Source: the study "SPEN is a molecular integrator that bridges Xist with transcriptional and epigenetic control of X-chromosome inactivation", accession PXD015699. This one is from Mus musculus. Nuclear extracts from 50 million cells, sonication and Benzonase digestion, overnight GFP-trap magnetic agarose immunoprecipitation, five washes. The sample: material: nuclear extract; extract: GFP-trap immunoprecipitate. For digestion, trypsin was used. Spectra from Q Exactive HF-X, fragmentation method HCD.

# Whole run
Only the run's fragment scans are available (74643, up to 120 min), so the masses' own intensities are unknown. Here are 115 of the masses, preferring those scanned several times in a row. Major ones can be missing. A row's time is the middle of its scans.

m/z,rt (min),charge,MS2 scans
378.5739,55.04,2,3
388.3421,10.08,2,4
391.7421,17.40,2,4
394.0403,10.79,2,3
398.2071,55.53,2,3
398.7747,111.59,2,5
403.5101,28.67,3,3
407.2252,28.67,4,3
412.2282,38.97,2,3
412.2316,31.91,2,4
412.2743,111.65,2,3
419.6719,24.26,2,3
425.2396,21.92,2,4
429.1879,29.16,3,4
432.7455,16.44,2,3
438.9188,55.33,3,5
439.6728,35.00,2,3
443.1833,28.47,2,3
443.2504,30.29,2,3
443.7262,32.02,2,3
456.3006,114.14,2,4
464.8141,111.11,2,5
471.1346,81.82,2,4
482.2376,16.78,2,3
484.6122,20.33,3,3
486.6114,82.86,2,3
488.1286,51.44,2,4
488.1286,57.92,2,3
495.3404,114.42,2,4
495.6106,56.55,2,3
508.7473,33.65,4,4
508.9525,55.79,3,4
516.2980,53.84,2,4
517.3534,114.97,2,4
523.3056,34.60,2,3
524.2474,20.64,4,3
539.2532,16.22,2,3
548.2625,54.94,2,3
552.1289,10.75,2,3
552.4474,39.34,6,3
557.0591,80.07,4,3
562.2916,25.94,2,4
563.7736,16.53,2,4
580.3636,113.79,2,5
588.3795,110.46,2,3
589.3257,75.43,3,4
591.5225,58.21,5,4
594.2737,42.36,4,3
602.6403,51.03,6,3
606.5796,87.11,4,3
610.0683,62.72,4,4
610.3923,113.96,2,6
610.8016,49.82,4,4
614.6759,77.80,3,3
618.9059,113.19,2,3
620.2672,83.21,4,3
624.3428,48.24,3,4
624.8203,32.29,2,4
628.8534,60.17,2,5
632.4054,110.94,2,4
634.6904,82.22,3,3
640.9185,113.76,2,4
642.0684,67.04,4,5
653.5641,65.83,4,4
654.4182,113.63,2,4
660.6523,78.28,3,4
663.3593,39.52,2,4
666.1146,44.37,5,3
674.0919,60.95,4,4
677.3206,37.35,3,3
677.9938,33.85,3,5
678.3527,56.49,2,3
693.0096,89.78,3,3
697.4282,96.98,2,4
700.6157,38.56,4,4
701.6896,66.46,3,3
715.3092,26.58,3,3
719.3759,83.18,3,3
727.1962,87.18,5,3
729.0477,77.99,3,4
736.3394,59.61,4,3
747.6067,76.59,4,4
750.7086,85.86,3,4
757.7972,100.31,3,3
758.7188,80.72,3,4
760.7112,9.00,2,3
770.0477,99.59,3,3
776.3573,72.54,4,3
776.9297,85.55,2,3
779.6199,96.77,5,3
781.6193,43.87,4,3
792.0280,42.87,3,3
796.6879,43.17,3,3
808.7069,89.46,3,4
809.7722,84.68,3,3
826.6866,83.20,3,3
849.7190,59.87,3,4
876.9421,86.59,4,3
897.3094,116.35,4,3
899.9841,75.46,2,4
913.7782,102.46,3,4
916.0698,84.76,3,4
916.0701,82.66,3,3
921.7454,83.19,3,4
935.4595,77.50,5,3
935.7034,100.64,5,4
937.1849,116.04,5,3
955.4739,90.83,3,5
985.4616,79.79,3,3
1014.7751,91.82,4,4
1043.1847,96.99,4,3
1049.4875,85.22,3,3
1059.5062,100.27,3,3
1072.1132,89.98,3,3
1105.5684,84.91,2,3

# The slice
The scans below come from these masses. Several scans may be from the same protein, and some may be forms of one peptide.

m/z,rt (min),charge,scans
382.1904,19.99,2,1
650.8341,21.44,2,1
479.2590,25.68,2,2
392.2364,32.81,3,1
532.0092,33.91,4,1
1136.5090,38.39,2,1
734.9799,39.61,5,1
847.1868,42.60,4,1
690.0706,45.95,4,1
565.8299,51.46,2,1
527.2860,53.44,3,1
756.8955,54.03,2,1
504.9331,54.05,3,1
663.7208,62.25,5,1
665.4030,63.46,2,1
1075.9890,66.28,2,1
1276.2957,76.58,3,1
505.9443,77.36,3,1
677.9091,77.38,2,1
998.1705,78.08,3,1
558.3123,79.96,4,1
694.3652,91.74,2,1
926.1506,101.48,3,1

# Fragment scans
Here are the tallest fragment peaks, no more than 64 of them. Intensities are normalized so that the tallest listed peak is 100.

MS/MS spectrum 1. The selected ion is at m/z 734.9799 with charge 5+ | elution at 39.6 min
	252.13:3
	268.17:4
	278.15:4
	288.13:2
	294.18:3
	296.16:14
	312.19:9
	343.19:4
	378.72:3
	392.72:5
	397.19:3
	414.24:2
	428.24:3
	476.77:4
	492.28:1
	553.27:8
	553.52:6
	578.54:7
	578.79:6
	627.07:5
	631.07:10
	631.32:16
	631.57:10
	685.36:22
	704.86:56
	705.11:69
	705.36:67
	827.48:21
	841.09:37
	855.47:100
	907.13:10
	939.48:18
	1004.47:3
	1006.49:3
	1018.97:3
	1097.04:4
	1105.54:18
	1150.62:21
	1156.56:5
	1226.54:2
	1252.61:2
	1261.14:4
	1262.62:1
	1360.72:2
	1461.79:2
Best candidate: LRGTQEVAPPTPLTPTSHTANTSPRPVSGMERER, probability 60%
Source protein: Casein kinase I isoform delta (Csnk1d, Q9DC28), if the peptide is right
Peak identities:
| m/z | ion |
|---|---|
| 855.47 | b8 |
| 841.09 | y23^3 |
| 685.36 | b6 |
| 1150.62 | b11 |
| 827.48 | a8 |
| 939.48 | y26^3 |
| 1105.54 | y20^2 |
| 296.16 | internal PPT |
| 907.13 | y25^3 |
| 312.19 | internal TPL |
| 392.72 | b7^2 |
| 1261.14 | y23^2 |
| 343.19 | b6^2 |
| 476.77 | b9^2 |
| 1097.04 | y20-NH3^2 |
| 268.17 | internal VAP |
| 278.15 | internal PPT-H2O |
| 294.18 | internal TPL-H2O |
| 428.24 | b8^2 |
| 1006.49 | y18^2 |
| 1461.79 | b14 |
| 1252.61 | y23-NH3^2 |

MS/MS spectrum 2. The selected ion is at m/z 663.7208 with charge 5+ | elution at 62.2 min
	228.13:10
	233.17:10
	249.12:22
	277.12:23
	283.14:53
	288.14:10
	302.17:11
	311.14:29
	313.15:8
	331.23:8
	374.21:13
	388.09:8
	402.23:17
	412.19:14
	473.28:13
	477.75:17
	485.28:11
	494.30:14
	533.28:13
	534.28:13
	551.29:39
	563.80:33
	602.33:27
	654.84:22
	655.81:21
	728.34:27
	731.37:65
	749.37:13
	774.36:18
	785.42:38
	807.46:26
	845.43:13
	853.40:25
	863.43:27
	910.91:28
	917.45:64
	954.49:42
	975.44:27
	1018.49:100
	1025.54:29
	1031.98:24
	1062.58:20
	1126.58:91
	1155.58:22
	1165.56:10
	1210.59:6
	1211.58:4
Best candidate: QHSVVPSQIFELEDGTSSYKDFAMSKNNR, probability 90%
Source protein: Heterogeneous nuclear ribonucleoprotein L-like (Hnrnpll, Q921F4)
Peak identities:
| m/z | ion |
|---|---|
| 731.37 | y6-H2O |
| 551.29 | b5 |
| 910.91 | y16^2 |
| 975.44 | y17^2 |
| 863.43 | b8 |
| 853.40 | y15^2 |
| 1031.98 | y18^2 |
| 774.36 | y13^2 |
| 749.37 | y6 |
| 533.28 | b5-H2O |
| 845.43 | b8-H2O |
| 313.15 | internal PSQ |
| 1210.59 | y10 |
Likely co-fragmented peptide: TVTAM[+15.9949]DVVYALK/2 at m/z 663.85, with b3 302.17, y3 331.23, y4 494.30, y7 807.46, y8 954.49, y9 1025.54, y10 1126.58

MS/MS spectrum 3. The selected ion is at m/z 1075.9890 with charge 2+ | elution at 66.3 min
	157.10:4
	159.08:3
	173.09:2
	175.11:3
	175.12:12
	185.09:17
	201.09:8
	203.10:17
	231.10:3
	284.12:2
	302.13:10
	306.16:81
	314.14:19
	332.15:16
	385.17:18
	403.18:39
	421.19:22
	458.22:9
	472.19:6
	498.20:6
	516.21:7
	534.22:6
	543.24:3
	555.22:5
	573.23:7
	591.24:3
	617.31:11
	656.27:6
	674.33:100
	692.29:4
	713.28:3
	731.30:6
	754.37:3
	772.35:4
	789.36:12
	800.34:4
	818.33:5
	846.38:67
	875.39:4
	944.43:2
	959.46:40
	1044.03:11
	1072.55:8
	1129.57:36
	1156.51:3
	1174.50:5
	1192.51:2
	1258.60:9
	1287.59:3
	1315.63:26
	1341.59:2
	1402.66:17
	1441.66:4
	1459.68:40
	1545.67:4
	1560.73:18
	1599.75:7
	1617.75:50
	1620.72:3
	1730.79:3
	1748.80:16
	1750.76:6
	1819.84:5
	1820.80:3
Best candidate: TTEAMGTGSGEGLLGDGPVDMR, probability 99%
Source protein: Transcriptional repressor p66 alpha (Gatad2a, Q8CHY6)
Peak identities:
| m/z | ion |
|---|---|
| 674.33 | y6 |
| 306.16 | y2 |
| 846.38 | y8 |
| 1617.75 | y17 |
| 1459.68 | y15 |
| 959.46 | y9 |
| 403.18 | b4 |
| 1129.57 | y11 |
| 1315.63 | y13 |
| 421.19 | y3 |
| 314.14 | b3-H2O |
| 385.17 | b4-H2O |
| 1560.73 | y16 |
| 185.09 | b2-H2O |
| 203.10 | b2 |
| 1402.66 | y14 |
| 332.15 | b3 |
| 1748.80 | y18 |
| 789.36 | y7 |
| 175.12 | y1 |
| 617.31 | y5 |
| 302.13 | internal TEA |
| 1258.60 | y12 |
| 1072.55 | y10 |
| 201.09 | internal EA |
| 516.21 | b5-H2O |
| 1599.75 | y17-H2O |
| 573.23 | b6-H2O |
| 534.22 | b5 |
| 731.30 | b8-H2O |
| 1819.84 | y19 |
| 1174.50 | b13-H2O |
| 818.33 | b9-H2O |
| 692.29 | b7 |
| 1441.66 | y15-H2O |
| 772.35 | y16-NH3^2 |
| 591.24 | b6 |
| 159.08 | internal GT |
| 1287.59 | b14-H2O |
| 231.10 | internal TE |
| 175.11 | a2 |
| 1730.79 | b19 |
| 284.12 | internal TEA-H2O |
| 1192.51 | b13 |
| 173.09 | internal EA-CO |

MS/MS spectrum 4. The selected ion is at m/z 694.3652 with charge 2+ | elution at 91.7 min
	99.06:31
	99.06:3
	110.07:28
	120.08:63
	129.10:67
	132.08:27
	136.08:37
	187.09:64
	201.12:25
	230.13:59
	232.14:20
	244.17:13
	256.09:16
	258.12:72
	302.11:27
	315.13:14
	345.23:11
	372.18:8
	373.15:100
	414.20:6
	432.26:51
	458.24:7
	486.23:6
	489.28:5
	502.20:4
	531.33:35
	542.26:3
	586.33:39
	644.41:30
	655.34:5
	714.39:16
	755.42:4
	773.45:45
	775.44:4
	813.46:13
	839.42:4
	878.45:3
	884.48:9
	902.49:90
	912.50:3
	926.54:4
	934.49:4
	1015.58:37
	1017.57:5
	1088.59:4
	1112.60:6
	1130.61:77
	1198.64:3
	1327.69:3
Best candidate: AWDIEELVSLGR, probability 99%
Source protein: Fanconi anemia group J protein homolog (Brip1, Q5SXJ3)
Peak identities:
| m/z | ion |
|---|---|
| 373.15 | b3 |
| 902.49 | y8 |
| 1130.61 | y10 |
| 258.12 | b2 |
| 230.13 | a2 |
| 432.26 | y4 |
| 773.45 | y7 |
| 1015.58 | y9 |
| 531.33 | y5 |
| 644.41 | y6 |
| 302.11 | internal WD |
| 201.12 | internal SL |
| 232.14 | y2 |
| 345.23 | y3 |
| 884.48 | y8-H2O |
| 372.18 | internal IEE |
| 458.24 | a4 |
| 486.23 | b4 |
| 1112.60 | y10-H2O |

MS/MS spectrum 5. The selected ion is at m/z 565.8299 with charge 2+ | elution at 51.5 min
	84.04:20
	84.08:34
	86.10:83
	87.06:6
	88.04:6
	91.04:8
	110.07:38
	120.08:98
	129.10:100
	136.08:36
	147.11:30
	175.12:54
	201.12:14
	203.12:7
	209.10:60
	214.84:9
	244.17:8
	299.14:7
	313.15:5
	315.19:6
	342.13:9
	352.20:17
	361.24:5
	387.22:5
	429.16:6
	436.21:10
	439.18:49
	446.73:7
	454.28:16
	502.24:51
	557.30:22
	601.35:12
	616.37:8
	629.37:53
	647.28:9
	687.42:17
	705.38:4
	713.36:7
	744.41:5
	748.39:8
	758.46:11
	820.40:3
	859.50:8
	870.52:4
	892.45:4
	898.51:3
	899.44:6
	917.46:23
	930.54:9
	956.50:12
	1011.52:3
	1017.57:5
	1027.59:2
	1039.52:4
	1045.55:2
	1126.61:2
Best candidate: ISATAAAAVLSR, probability 99%
Source protein: Transcriptional repressor p66 alpha (Gatad2a, Q8CHY6)
Peak identities:
| m/z | ion |
|---|---|
| 86.10 | imm L/I |
| 175.12 | y1 |
| 687.42 | y7 |
| 201.12 | b2 |
| 758.46 | y8 |
| 930.54 | y10 |
| 616.37 | y6 |
| 859.50 | y9 |
| 244.17 | a3 |
| 1017.57 | y11 |

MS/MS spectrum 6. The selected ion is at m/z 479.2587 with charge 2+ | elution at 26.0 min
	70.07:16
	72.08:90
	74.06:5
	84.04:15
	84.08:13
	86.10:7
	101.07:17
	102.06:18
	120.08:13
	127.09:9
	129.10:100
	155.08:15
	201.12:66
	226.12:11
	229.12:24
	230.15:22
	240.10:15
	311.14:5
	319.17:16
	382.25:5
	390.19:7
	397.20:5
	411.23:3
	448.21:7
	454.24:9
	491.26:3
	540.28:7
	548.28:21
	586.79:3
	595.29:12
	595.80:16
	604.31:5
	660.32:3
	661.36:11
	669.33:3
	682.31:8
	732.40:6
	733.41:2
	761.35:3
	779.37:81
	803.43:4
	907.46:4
Best candidate: GPAALGATGSR, probability 99%
Source protein: Zinc finger protein 513 (Znf513, Q6PD29)
Peak identities:
| m/z | ion |
|---|---|
| 548.28 | y6 |
| 319.17 | y3 |
| 70.07 | imm P |
| 155.08 | b2 |
| 661.36 | y7 |
| 226.12 | b3 |
| 127.09 | a2 |
| 86.10 | imm L/I |
| 732.40 | y8 |
| 74.06 | imm T |
| 803.43 | y9 |
| 491.26 | y5 |
Likely co-fragmented peptide: VEQATKPSFESGR/3 at m/z 479.24, with b2 229.12, y4 448.21, y6 682.31, y7 779.37, y8 907.46

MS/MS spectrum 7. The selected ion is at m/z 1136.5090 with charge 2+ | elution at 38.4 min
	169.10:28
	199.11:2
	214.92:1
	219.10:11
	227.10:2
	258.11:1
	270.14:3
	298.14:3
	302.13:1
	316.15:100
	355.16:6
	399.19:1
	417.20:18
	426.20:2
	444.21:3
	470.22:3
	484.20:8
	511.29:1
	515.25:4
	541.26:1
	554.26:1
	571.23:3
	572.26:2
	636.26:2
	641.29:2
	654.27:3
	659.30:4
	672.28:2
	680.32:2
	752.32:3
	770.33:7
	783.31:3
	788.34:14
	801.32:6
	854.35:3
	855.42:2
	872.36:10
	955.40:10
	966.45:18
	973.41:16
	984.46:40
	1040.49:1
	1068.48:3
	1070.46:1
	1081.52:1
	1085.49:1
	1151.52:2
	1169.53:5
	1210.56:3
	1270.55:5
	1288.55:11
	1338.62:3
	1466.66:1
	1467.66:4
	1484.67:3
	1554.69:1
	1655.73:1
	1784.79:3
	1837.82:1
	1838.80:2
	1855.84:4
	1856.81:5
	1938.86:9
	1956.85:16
Best candidate: EGKEAGSEPVPEQESTEATPAE, probability 75%
Peak identities:
| m/z | ion |
|---|---|
| 316.15 | y3 |
| 984.46 | b10 |
| 169.10 | internal PA |
| 417.20 | y4 |
| 966.45 | b10-H2O |
| 1956.85 | b19 |
| 788.34 | b8 |
| 219.10 | y2 |
| 1288.55 | y12 |
| 1938.86 | b19-H2O |
| 484.20 | internal PEQE |
| 770.33 | b8-H2O |
| 355.16 | internal PEQ |
| 1270.55 | y12-H2O |
| 659.30 | b7 |
| 1467.66 | b14 |
| 515.25 | b5 |
| 444.21 | b4 |
| 1210.56 | b12 |
| 1484.67 | y14 |
| 1784.79 | b17 |
| 571.23 | internal PEQES |
| 1338.62 | b13 |
| 470.22 | y5-H2O |
| 270.14 | internal ATP |
| 298.14 | b3-NH3 |
| 199.11 | internal TP |
| 641.29 | b7-H2O |
| 426.20 | b4-H2O |
| 572.26 | b6 |
| 672.28 | internal PEQEST |
| 227.10 | internal EP |
| 1838.80 | b18-NH3 |
| 680.32 | internal PVPEQE |
| 1655.73 | b16 |
| 1554.69 | b15 |
| 1837.82 | b18-H2O |
| 1081.52 | b11 |
| 1466.66 | y14-H2O |
| 554.26 | b6-H2O |
| 258.11 | internal EQ |
| 541.26 | b11^2 |
| 302.13 | internal TEA |
| 399.19 | y4-H2O |

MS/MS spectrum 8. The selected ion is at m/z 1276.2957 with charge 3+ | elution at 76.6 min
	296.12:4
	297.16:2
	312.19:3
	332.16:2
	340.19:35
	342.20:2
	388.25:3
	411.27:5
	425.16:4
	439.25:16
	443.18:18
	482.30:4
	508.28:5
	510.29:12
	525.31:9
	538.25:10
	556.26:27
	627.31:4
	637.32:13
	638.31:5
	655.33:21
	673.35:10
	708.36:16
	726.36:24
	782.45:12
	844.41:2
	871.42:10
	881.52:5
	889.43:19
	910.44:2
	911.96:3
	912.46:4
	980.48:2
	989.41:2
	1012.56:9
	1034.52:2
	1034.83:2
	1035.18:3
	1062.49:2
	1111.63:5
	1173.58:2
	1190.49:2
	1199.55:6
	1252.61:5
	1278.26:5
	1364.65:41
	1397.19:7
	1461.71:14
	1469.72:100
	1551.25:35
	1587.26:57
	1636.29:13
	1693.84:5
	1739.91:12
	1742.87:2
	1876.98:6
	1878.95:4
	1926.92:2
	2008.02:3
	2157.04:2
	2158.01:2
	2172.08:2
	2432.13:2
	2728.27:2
Best candidate: DTPELVAYPLPQASSSYMHGGSPSGSVVMVSGLHQLK, probability 90%
Source protein: Heterogeneous nuclear ribonucleoprotein L-like (Hnrnpll, Q921F4)
Peak identities:
| m/z | ion |
|---|---|
| 1469.72 | y29^2 |
| 1364.65 | y27^2 |
| 340.19 | internal PEL |
| 1551.25 | y30^2 |
| 556.26 | b5 |
| 726.36 | b7 |
| 655.33 | b6 |
| 889.43 | b8 |
| 443.18 | b4 |
| 439.25 | internal PELV |
| 708.36 | b7-H2O |
| 1636.29 | y32^2 |
| 637.32 | b6-H2O |
| 1739.91 | y18 |
| 782.45 | y7 |
| 510.29 | internal PELVA |
| 673.35 | internal PELVAY |
| 538.25 | b5-H2O |
| 871.42 | b8-H2O |
| 525.31 | y4 |
| 1012.56 | y9 |
| 1876.98 | y19 |
| 1111.63 | y10 |
| 881.52 | y8 |
| 508.28 | y4-NH3 |
| 425.16 | b4-H2O |
| 296.12 | b3-H2O |
| 388.25 | y3 |
| 2008.02 | y20 |
| 297.16 | internal PQA |
| 2432.13 | y24 |
| 332.16 | internal AYP |
| 2728.27 | y27 |

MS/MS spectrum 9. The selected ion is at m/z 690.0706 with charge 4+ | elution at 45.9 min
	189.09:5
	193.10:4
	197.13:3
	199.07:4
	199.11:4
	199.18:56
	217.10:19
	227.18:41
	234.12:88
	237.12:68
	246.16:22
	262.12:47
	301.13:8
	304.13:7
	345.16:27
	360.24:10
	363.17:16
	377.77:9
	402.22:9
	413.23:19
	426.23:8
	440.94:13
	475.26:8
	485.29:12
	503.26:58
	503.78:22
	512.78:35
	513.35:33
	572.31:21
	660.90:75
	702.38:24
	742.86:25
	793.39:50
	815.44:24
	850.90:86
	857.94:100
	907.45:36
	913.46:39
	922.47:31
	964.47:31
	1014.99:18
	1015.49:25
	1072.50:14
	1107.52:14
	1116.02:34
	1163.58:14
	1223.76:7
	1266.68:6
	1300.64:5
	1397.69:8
Best candidate: NFTYSDTNLDTSPHFNSPSKPSSGR isolated at M+1, probability 99%
Source protein: Fanconi anemia group J protein homolog (Brip1, Q5SXJ3)
Peak identities:
| m/z | ion |
|---|---|
| 234.12 | a2 |
| 850.90 | y16^2 |
| 503.26 | y5 |
| 793.39 | y15^2 |
| 262.12 | b2 |
| 907.45 | y17^2 |
| 1116.02 | y21^2 |
| 964.47 | y18^2 |
| 345.16 | b3-H2O |
| 742.86 | y14^2 |
| 1015.49 | y19^2+i |
| 815.44 | y8 |
| 1014.99 | y19^2 |
| 363.17 | b3 |
| 1163.58 | y11 |
| 1107.52 | y21-NH3^2 |
| 1072.50 | y20^2 |
| 1397.69 | y13 |
| 1300.64 | y12 |
| 189.09 | internal TS |

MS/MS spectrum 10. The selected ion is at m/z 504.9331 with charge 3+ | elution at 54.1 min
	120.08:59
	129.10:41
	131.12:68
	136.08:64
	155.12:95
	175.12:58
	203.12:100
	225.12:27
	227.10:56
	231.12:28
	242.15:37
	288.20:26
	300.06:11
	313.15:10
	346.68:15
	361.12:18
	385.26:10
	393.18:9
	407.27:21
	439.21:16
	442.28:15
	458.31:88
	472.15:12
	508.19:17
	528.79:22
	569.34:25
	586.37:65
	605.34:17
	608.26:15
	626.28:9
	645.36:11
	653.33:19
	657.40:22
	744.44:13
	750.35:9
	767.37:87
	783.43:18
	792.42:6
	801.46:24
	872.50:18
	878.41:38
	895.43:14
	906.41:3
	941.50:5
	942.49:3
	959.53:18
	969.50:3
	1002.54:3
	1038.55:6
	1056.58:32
Best candidate: VMPEPSAGSAQGLLR, probability 99%
Source protein: Transcriptional repressor p66 alpha (Gatad2a, Q8CHY6)
Peak identities:
| m/z | ion |
|---|---|
| 203.12 | a2 |
| 458.31 | y4 |
| 586.37 | y5 |
| 175.12 | y1 |
| 1056.58 | y11 |
| 231.12 | b2 |
| 288.20 | y2 |
| 569.34 | y5-NH3 |
| 801.46 | y8 |
| 528.79 | y11^2 |
| 657.40 | y6 |
| 872.50 | y9 |
| 959.53 | y10 |
| 744.44 | y7 |
| 313.15 | internal PSAG |
Likely co-fragmented peptide: LQNMDFLK/2 at m/z 504.76, with b2 242.15, y3 407.27, y5 653.33, y6 767.37, y7 895.43

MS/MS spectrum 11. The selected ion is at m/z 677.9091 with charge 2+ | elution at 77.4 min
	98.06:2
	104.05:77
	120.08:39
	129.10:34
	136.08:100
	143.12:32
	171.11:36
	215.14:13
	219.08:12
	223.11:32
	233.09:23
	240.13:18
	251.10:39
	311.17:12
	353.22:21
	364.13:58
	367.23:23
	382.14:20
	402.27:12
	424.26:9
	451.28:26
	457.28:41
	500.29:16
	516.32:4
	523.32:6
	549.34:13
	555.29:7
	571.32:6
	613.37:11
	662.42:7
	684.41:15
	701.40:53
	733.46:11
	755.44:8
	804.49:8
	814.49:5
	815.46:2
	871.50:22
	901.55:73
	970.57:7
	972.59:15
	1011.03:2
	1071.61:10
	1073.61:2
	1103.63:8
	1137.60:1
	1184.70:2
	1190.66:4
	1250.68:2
Best candidate: AVITVGIPFPNVK, probability 99%
Source protein: Fanconi anemia group J protein homolog (Brip1, Q5SXJ3)
Peak identities:
| m/z | ion |
|---|---|
| 701.40 | y6 |
| 457.28 | y4 |
| 120.08 | imm F |
| 171.11 | b2 |
| 129.10 | y1-H2O |
| 143.12 | a2 |
| 367.23 | b4-H2O |
| 871.50 | y8 |
| 311.17 | internal PNV |
| 733.46 | b8-H2O |
| 1071.61 | y10 |
| 555.29 | internal PFPNV |
| 970.57 | y9 |
| 523.32 | b6-H2O |
| 814.49 | y7 |
| 1184.70 | y11 |
Likely co-fragmented peptide: YSMAPAALFLAAK/2 at m/z 677.37, with b2 251.10, b3 382.14, y4 402.27, y5 549.34, y6 662.42, y8 804.49, y9 901.55, y10 972.59, y11 1103.63, y12 1190.66

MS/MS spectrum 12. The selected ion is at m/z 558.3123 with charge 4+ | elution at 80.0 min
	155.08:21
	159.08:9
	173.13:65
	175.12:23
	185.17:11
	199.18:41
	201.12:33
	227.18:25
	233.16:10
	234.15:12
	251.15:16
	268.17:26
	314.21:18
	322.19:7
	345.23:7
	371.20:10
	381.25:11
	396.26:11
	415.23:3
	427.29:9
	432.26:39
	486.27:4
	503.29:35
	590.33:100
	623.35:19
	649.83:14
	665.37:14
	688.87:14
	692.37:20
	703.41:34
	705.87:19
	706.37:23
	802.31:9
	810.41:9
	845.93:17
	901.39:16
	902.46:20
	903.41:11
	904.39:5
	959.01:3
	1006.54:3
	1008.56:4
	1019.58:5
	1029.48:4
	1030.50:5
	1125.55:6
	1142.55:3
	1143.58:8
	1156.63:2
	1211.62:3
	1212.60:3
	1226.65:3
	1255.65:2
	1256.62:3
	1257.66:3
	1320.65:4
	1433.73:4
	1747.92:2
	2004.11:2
Best candidate: TVLLLADQMISRIEYIHSK, probability 99%
Source protein: Casein kinase I isoform delta (Csnk1d, Q9DC28) (or a close relative)
Peak identities:
| m/z | ion |
|---|---|
| 173.13 | a2 |
| 201.12 | b2 |
| 623.35 | y10^2 |
| 314.21 | b3 |
| 845.93 | y14^2 |
| 688.87 | y11^2 |
| 234.15 | y2 |
| 371.20 | y3 |
| 810.41 | y13^2 |
| 427.29 | b4 |
Likely co-fragmented peptide: SDMMSHLVKIPGIIISASAVR/4 at m/z 557.06, with y1 175.12, y3 345.23, y4 432.26, y5 503.29, y6 590.33, y7 703.41, b8 901.39, b9 1029.48

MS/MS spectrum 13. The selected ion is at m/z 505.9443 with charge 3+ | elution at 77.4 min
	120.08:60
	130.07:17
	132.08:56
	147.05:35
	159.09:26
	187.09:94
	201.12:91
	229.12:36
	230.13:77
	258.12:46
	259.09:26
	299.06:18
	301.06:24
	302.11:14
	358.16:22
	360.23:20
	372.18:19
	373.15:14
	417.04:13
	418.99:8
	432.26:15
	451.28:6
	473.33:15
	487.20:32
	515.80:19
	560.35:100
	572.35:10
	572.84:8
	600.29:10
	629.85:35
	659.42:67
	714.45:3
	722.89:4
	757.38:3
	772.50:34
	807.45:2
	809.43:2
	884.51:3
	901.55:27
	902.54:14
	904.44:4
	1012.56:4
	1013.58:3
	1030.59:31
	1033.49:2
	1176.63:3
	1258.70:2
Compared with scan 4, this peptide measures about 128.10 Da heavier. The peaks in common include that scan's b2 and b3. Moved by the same mass: scan 4's y2 to 360.23 (y3 here), y4 to 560.35 (y5 here), y5 to 659.42 (y6 here), y6 to 772.50 (y7 here), y7 to 901.55 (y8 here).
Best candidate: AWDIEELVSLGRK, probability 99%
Source protein: Fanconi anemia group J protein homolog (Brip1, Q5SXJ3)
Peak identities:
| m/z | ion |
|---|---|
| 560.35 | y5 |
| 201.12 | internal SL |
| 230.13 | a2 |
| 659.42 | y6 |
| 258.12 | b2 |
| 229.12 | internal DI |
| 629.85 | y11^2 |
| 772.50 | y7 |
| 487.20 | internal DIEE |
| 1030.59 | y9 |
| 901.55 | y8 |
| 159.09 | imm W |
| 259.09 | internal EE |
| 358.16 | internal DIE |
| 360.23 | y3 |
| 372.18 | internal IEE |
| 515.80 | y9^2 |
| 373.15 | b3 |
| 302.11 | internal WD |
| 451.28 | y8^2 |
| 722.89 | y12^2 |
| 1258.70 | y11 |

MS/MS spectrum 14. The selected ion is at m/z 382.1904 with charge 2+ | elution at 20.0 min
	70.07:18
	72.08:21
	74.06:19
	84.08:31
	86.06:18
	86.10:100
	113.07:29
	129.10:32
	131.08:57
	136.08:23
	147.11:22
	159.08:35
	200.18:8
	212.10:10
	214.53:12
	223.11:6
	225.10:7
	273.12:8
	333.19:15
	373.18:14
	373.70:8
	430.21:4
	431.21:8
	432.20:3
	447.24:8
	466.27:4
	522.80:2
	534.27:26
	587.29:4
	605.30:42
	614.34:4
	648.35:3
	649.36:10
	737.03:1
Best candidate: GTASNWK, probability 99%
Source protein: Transcriptional repressor p66 alpha (Gatad2a, Q8CHY6)
Peak identities:
| m/z | ion |
|---|---|
| 131.08 | a2 |
| 605.30 | y5 |
| 159.08 | b2 |
| 129.10 | y1-H2O |
| 84.08 | imm K-NH3 |
| 534.27 | y4 |
| 147.11 | y1 |
| 74.06 | imm T |
| 333.19 | y2 |
| 373.18 | prec-H2O^2 |
| 212.10 | b3-H2O |
| 447.24 | y3 |
| 430.21 | y3-NH3 |
| 587.29 | y5-H2O |

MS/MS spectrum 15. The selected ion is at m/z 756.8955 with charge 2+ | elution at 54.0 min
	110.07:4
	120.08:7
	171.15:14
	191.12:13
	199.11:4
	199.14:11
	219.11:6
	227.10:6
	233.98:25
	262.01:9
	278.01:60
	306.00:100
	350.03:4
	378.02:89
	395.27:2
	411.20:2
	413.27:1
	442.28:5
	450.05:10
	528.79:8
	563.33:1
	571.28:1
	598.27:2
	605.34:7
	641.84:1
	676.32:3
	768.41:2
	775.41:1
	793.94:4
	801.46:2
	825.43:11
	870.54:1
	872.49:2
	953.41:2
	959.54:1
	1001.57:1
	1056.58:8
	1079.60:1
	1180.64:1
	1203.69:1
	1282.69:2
Same neutral mass as scan 10, at another charge and at about the same time. Recurring here: that scan's y8, y9, y10, y11 and y11^2.
Best candidate: VMPEPSAGSAQGLLR, probability 90%
Source protein: Transcriptional repressor p66 alpha (Gatad2a, Q8CHY6)
Peak identities:
| m/z | ion |
|---|---|
| 528.79 | y11^2 |
| 1056.58 | y11 |
| 801.46 | y8 |
| 1282.69 | y13 |
| 872.49 | y9 |
| 641.84 | y13^2 |
| 959.54 | y10 |

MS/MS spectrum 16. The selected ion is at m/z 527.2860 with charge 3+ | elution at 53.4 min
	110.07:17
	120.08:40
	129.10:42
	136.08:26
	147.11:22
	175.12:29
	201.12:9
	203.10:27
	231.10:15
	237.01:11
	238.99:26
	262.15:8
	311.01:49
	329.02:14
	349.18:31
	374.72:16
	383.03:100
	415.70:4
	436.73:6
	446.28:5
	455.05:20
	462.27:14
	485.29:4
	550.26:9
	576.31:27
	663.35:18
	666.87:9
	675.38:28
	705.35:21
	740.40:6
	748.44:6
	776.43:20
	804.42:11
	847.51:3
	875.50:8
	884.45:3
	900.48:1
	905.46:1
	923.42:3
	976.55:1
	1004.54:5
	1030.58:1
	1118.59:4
Best candidate: TEYRLIVENLSSR, probability 99%
Source protein: Serine/arginine-rich splicing factor 6 (Srsf6, Q3TWW8) (or a close relative)
Peak identities:
| m/z | ion |
|---|---|
| 349.18 | y3 |
| 175.12 | y1 |
| 675.38 | y11^2 |
| 203.10 | a2 |
| 576.31 | y5 |
| 136.08 | imm Y |
| 705.35 | y6 |
| 776.43 | b6 |
| 663.35 | b5 |
| 231.10 | b2 |
| 462.27 | y4 |
| 804.42 | y7 |
| 666.87 | y11-NH3^2 |
| 201.12 | internal LS |
| 550.26 | b4 |
| 875.50 | b7 |
| 262.15 | y2 |
| 748.44 | a6 |
| 1004.54 | b8 |
| 1118.59 | b9 |
| 976.55 | a8 |
| 900.48 | y8-NH3 |
| 1030.58 | y9 |

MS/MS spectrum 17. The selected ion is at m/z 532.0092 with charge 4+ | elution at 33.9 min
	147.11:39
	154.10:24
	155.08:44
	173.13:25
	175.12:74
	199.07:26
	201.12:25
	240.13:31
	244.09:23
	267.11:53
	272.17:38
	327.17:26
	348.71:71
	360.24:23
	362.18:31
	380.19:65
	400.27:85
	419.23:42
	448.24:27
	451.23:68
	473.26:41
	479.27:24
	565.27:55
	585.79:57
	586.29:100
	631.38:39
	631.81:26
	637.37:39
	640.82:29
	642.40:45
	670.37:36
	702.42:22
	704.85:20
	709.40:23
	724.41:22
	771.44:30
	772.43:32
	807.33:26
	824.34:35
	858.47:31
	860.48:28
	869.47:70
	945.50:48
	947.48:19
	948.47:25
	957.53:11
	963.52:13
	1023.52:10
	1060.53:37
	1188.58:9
Best candidate: HEIANSDGLQDSSEELPRK, probability 99%
Source protein: Nibrin (Nbn, Q9R207)
Peak identities:
| m/z | ion |
|---|---|
| 586.29 | y10-NH3^2 |
| 400.27 | y3 |
| 451.23 | b4 |
| 380.19 | b3 |
| 585.79 | y10-H2O^2 |
| 565.27 | b5 |
| 267.11 | b2 |
| 945.50 | y8 |
| 473.26 | y8^2 |
| 147.11 | y1 |
| 1060.53 | y9 |
| 362.18 | b3-H2O |
| 858.47 | y7 |
| 771.44 | y6 |
| 807.33 | b8-NH3 |
| 244.09 | internal QD |
| 1188.58 | y10 |

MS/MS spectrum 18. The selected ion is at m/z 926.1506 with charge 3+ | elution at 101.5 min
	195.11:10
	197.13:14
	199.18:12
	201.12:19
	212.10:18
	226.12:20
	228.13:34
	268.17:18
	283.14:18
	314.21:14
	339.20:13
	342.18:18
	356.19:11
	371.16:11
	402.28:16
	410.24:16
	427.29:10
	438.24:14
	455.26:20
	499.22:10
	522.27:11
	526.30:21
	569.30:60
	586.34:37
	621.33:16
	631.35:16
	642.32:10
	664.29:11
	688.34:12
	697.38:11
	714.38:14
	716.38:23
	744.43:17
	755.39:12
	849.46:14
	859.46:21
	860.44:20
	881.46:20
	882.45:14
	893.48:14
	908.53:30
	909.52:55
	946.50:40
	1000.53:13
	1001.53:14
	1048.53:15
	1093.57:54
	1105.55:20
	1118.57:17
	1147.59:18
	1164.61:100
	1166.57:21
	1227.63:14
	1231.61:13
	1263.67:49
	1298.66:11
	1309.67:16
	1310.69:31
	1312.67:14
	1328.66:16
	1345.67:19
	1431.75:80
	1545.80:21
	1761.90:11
Best candidate: IGVNALNFWCLNPAVAFSDINDKVR, probability 99%
Source protein: Fanconi anemia group J protein homolog (Brip1, Q5SXJ3)
Peak identities:
| m/z | ion |
|---|---|
| 1164.61 | y10 |
| 1431.75 | y13 |
| 1093.57 | y9 |
| 1263.67 | y11 |
| 946.50 | y8 |
| 228.13 | internal LN |
| 716.38 | y13^2 |
| 1545.80 | y14 |
| 859.46 | y7 |
| 881.46 | y16^2 |
| 455.26 | b5 |
| 1345.67 | b12 |
| 342.18 | internal GVNA |
| 1147.59 | y10-NH3 |
| 212.10 | internal NP |
| 268.17 | internal PAV |
| 283.14 | internal NPA |
| 744.43 | y6 |
| 631.35 | y5 |
| 402.28 | y3 |
| 1328.66 | b12-NH3 |
| 438.24 | b5-NH3 |
| 1231.61 | b11 |
| 339.20 | internal PAVA |
| 1761.90 | y16 |

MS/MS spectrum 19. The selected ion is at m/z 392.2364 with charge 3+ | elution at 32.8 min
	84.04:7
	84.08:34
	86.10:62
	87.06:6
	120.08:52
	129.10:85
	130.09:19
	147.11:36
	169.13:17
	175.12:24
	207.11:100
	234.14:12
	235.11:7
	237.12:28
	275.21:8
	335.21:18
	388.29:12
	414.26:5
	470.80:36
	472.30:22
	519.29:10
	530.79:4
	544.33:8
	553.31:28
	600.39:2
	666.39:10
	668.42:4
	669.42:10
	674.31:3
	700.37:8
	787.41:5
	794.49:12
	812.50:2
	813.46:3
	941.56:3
Best candidate: SFIRAPDLKK, probability 99%
Source protein: Zinc finger and BTB domain-containing protein 14 (Zbtb14, Q08376)
Peak identities:
| m/z | ion |
|---|---|
| 207.11 | a2 |
| 129.10 | y1-H2O |
| 86.10 | imm L/I |
| 120.08 | imm F |
| 147.11 | y1 |
| 470.80 | y8^2 |
| 84.08 | imm K-NH3 |
| 130.09 | y1-NH3 |
| 388.29 | y3 |
| 544.33 | y9^2 |
| 275.21 | y2 |
| 235.11 | b2 |
| 414.26 | y7^2 |
| 787.41 | b7 |

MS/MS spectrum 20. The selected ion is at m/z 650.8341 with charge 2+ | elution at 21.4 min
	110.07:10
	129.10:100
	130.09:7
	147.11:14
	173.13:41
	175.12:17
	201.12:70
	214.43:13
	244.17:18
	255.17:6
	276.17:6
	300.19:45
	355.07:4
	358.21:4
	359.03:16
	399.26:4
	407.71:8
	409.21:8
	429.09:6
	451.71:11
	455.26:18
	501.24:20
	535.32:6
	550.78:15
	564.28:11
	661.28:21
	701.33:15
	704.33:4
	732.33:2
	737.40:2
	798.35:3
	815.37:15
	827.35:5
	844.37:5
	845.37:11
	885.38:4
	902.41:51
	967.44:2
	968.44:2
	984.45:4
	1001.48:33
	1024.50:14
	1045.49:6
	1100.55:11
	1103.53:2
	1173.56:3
Best candidate: SLVVSNHNSTSR, probability 99%
Source protein: Nibrin (Nbn, Q9R207)
Peak identities:
| m/z | ion |
|---|---|
| 201.12 | b2 |
| 902.41 | y8 |
| 300.19 | b3 |
| 173.13 | a2 |
| 1001.48 | y9 |
| 501.24 | y9^2 |
| 175.12 | y1 |
| 550.78 | y10^2 |
| 815.37 | y7 |
| 701.33 | y6 |
| 451.71 | y8^2 |
| 564.28 | y5 |
| 1100.55 | y10 |
| 110.07 | imm H |
| 984.45 | y9-NH3 |
| 885.38 | y8-NH3 |
| 399.26 | b4 |
| 798.35 | y7-NH3 |
| 737.40 | b7 |

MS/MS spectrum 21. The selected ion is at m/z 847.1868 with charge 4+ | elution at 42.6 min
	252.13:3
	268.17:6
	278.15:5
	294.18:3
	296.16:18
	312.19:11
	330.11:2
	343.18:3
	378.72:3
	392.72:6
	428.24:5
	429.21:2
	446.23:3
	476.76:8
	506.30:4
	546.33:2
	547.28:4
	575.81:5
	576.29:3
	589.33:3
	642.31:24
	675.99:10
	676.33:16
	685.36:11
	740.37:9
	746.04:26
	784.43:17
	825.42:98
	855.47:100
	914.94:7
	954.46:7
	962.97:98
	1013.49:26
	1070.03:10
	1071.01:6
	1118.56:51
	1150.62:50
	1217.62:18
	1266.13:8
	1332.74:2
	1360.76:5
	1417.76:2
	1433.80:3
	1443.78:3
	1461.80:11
Best candidate: LRGTQEVAPPTPLTPTSHTANTSPRPVSGMER, probability 90%
Source protein: Casein kinase I isoform delta (Csnk1d, Q9DC28)
Peak identities:
| m/z | ion |
|---|---|
| 855.47 | b8 |
| 962.97 | y18^2 |
| 1118.56 | y21^2 |
| 1150.62 | b11 |
| 1013.49 | y19^2 |
| 746.04 | y21^3 |
| 642.31 | y18^3 |
| 296.16 | internal PPT |
| 1217.62 | y23^2 |
| 784.43 | b7 |
| 676.33 | y19^3+i |
| 685.36 | b6 |
| 312.19 | internal TPL |
| 1461.80 | b14 |
| 675.99 | y19^3 |
| 1070.03 | y20^2 |
| 1266.13 | y24^2 |
| 476.76 | b9^2 |
| 954.46 | y18-NH3^2 |
| 268.17 | internal VAP |
| 392.72 | b7^2 |
| 428.24 | b8^2 |
| 1360.76 | b13 |
| 278.15 | internal PPT-H2O |
| 575.81 | b11^2 |
| 506.30 | internal PPTPL |
| 547.28 | y15^3 |
| 343.18 | b6^2 |
| 294.18 | internal TPL-H2O |

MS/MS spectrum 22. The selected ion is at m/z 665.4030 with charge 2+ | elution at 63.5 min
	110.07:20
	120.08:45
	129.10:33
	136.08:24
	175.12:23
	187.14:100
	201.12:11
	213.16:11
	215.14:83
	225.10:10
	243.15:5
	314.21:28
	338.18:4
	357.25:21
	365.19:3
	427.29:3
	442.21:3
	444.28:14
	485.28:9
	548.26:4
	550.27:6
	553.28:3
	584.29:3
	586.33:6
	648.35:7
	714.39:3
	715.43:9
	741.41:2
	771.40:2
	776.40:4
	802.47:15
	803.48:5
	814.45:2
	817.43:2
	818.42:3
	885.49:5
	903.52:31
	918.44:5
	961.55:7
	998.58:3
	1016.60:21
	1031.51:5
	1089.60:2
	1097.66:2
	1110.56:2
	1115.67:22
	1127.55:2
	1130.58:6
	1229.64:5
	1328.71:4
Best candidate: TIVLTSGTLSPLK, probability 99%
Source protein: Fanconi anemia group J protein homolog (Brip1, Q5SXJ3)
Peak identities:
| m/z | ion |
|---|---|
| 187.14 | a2 |
| 215.14 | b2 |
| 129.10 | y1-H2O |
| 903.52 | y9 |
| 314.21 | b3 |
| 1115.67 | y11 |
| 1016.60 | y10 |
| 357.25 | y3 |
| 802.47 | y8 |
| 444.28 | y4 |
| 201.12 | internal LS |
| 213.16 | internal IV |
| 715.43 | y7 |
| 998.58 | y10-H2O |
| 427.29 | b4 |
| 1097.66 | y11-H2O |

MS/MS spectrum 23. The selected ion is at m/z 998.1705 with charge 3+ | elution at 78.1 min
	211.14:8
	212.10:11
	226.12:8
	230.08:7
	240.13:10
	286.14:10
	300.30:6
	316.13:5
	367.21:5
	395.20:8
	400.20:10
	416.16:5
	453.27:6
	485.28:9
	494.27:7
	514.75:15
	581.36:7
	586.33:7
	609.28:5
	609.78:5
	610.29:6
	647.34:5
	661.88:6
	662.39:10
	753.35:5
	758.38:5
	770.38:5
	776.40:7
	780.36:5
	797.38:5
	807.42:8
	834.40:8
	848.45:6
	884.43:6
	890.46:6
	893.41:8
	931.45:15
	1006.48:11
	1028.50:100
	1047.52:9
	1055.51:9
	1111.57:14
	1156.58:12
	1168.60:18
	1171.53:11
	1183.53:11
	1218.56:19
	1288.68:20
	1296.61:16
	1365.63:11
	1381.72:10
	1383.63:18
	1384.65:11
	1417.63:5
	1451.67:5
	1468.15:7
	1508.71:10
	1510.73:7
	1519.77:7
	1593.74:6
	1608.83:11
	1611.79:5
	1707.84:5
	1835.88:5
Best candidate: NDWGALILVDDRFNNNPNRYISGLSK isolated at M+1, probability 60%
Source protein: Fanconi anemia group J protein homolog (Brip1, Q5SXJ3), if the peptide is right
Peak identities:
| m/z | ion |
|---|---|
| 1288.68 | y23^2 |
| 1111.57 | y19^2 |
| 1381.72 | y24^2 |
| 230.08 | b2 |
| 890.46 | y15^2 |
| 753.35 | b7-NH3 |
| 1611.79 | b14-H2O |
| 416.16 | b3 |
| 770.38 | b7 |
| 758.38 | b13^2 |

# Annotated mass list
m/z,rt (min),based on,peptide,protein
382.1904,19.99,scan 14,GTASNWK,Gatad2a
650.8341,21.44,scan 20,SLVVSNHNSTSR,Nbn
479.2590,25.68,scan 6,GPAALGATGSR,Znf513
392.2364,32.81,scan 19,SFIRAPDLKK,Zbtb14
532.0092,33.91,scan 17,HEIANSDGLQDSSEELPRK,Nbn
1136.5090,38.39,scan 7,EGKEAGSEPVPEQESTEATPAE (uncertain),-
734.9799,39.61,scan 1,LRGTQEVAPPTPLTPTSHTANTSPRPVSGMERER (uncertain),"Csnk1d, if the peptide is right"
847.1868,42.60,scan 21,LRGTQEVAPPTPLTPTSHTANTSPRPVSGMER,Csnk1d
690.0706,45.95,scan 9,NFTYSDTNLDTSPHFNSPSKPSSGR isolated at M+1,Brip1
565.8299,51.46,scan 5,ISATAAAAVLSR,Gatad2a
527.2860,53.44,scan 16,TEYRLIVENLSSR,Srsf6 (or a close relative)
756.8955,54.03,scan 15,VMPEPSAGSAQGLLR,Gatad2a
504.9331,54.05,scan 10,VMPEPSAGSAQGLLR,Gatad2a
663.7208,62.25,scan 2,QHSVVPSQIFELEDGTSSYKDFAMSKNNR,Hnrnpll
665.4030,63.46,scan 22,TIVLTSGTLSPLK,Brip1
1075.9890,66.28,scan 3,TTEAMGTGSGEGLLGDGPVDMR,Gatad2a
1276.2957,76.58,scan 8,DTPELVAYPLPQASSSYMHGGSPSGSVVMVSGLHQLK,Hnrnpll
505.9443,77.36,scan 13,AWDIEELVSLGRK,Brip1
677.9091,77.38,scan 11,AVITVGIPFPNVK,Brip1
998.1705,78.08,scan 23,NDWGALILVDDRFNNNPNRYISGLSK isolated at M+1 (uncertain),"Brip1, if the peptide is right"
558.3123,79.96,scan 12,TVLLLADQMISRIEYIHSK,Csnk1d (or a close relative)
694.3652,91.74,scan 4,AWDIEELVSLGR,Brip1
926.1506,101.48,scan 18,IGVNALNFWCLNPAVAFSDINDKVR,Brip1

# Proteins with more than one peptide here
- Scans 2 and 8: 2 peptides of Heterogeneous nuclear ribonucleoprotein L-like (Hnrnpll, Q921F4). These scans cover residues 359-395 and 458-486 of its 591 residues.
- Scans 3, 5, 10, 14 and 15: 4 peptides of Transcriptional repressor p66 alpha (Gatad2a, Q8CHY6). These scans cover residues 46-82, 400-411 and 574-580 of its 629 residues.
- Scans 4, 9, 11, 13, 18 and 22: 6 peptides of Fanconi anemia group J protein homolog (Brip1, Q5SXJ3). These scans cover residues 94-118, 337-349, 587-624 and 781-793 of its 1174 residues. Scan 23 may belong here too.
- Scans 12 and 21: 2 peptides of Casein kinase I isoform delta (Csnk1d, Q9DC28). These scans cover residues 104-122 and 334-365 of its 415 residues. 1 of the peptides could also come from a close relative. Scan 1 may belong here too.
- Scans 17 and 20: 2 peptides of Nibrin (Nbn, Q9R207). These scans cover residues 633-651 and 659-670 of its 751 residues.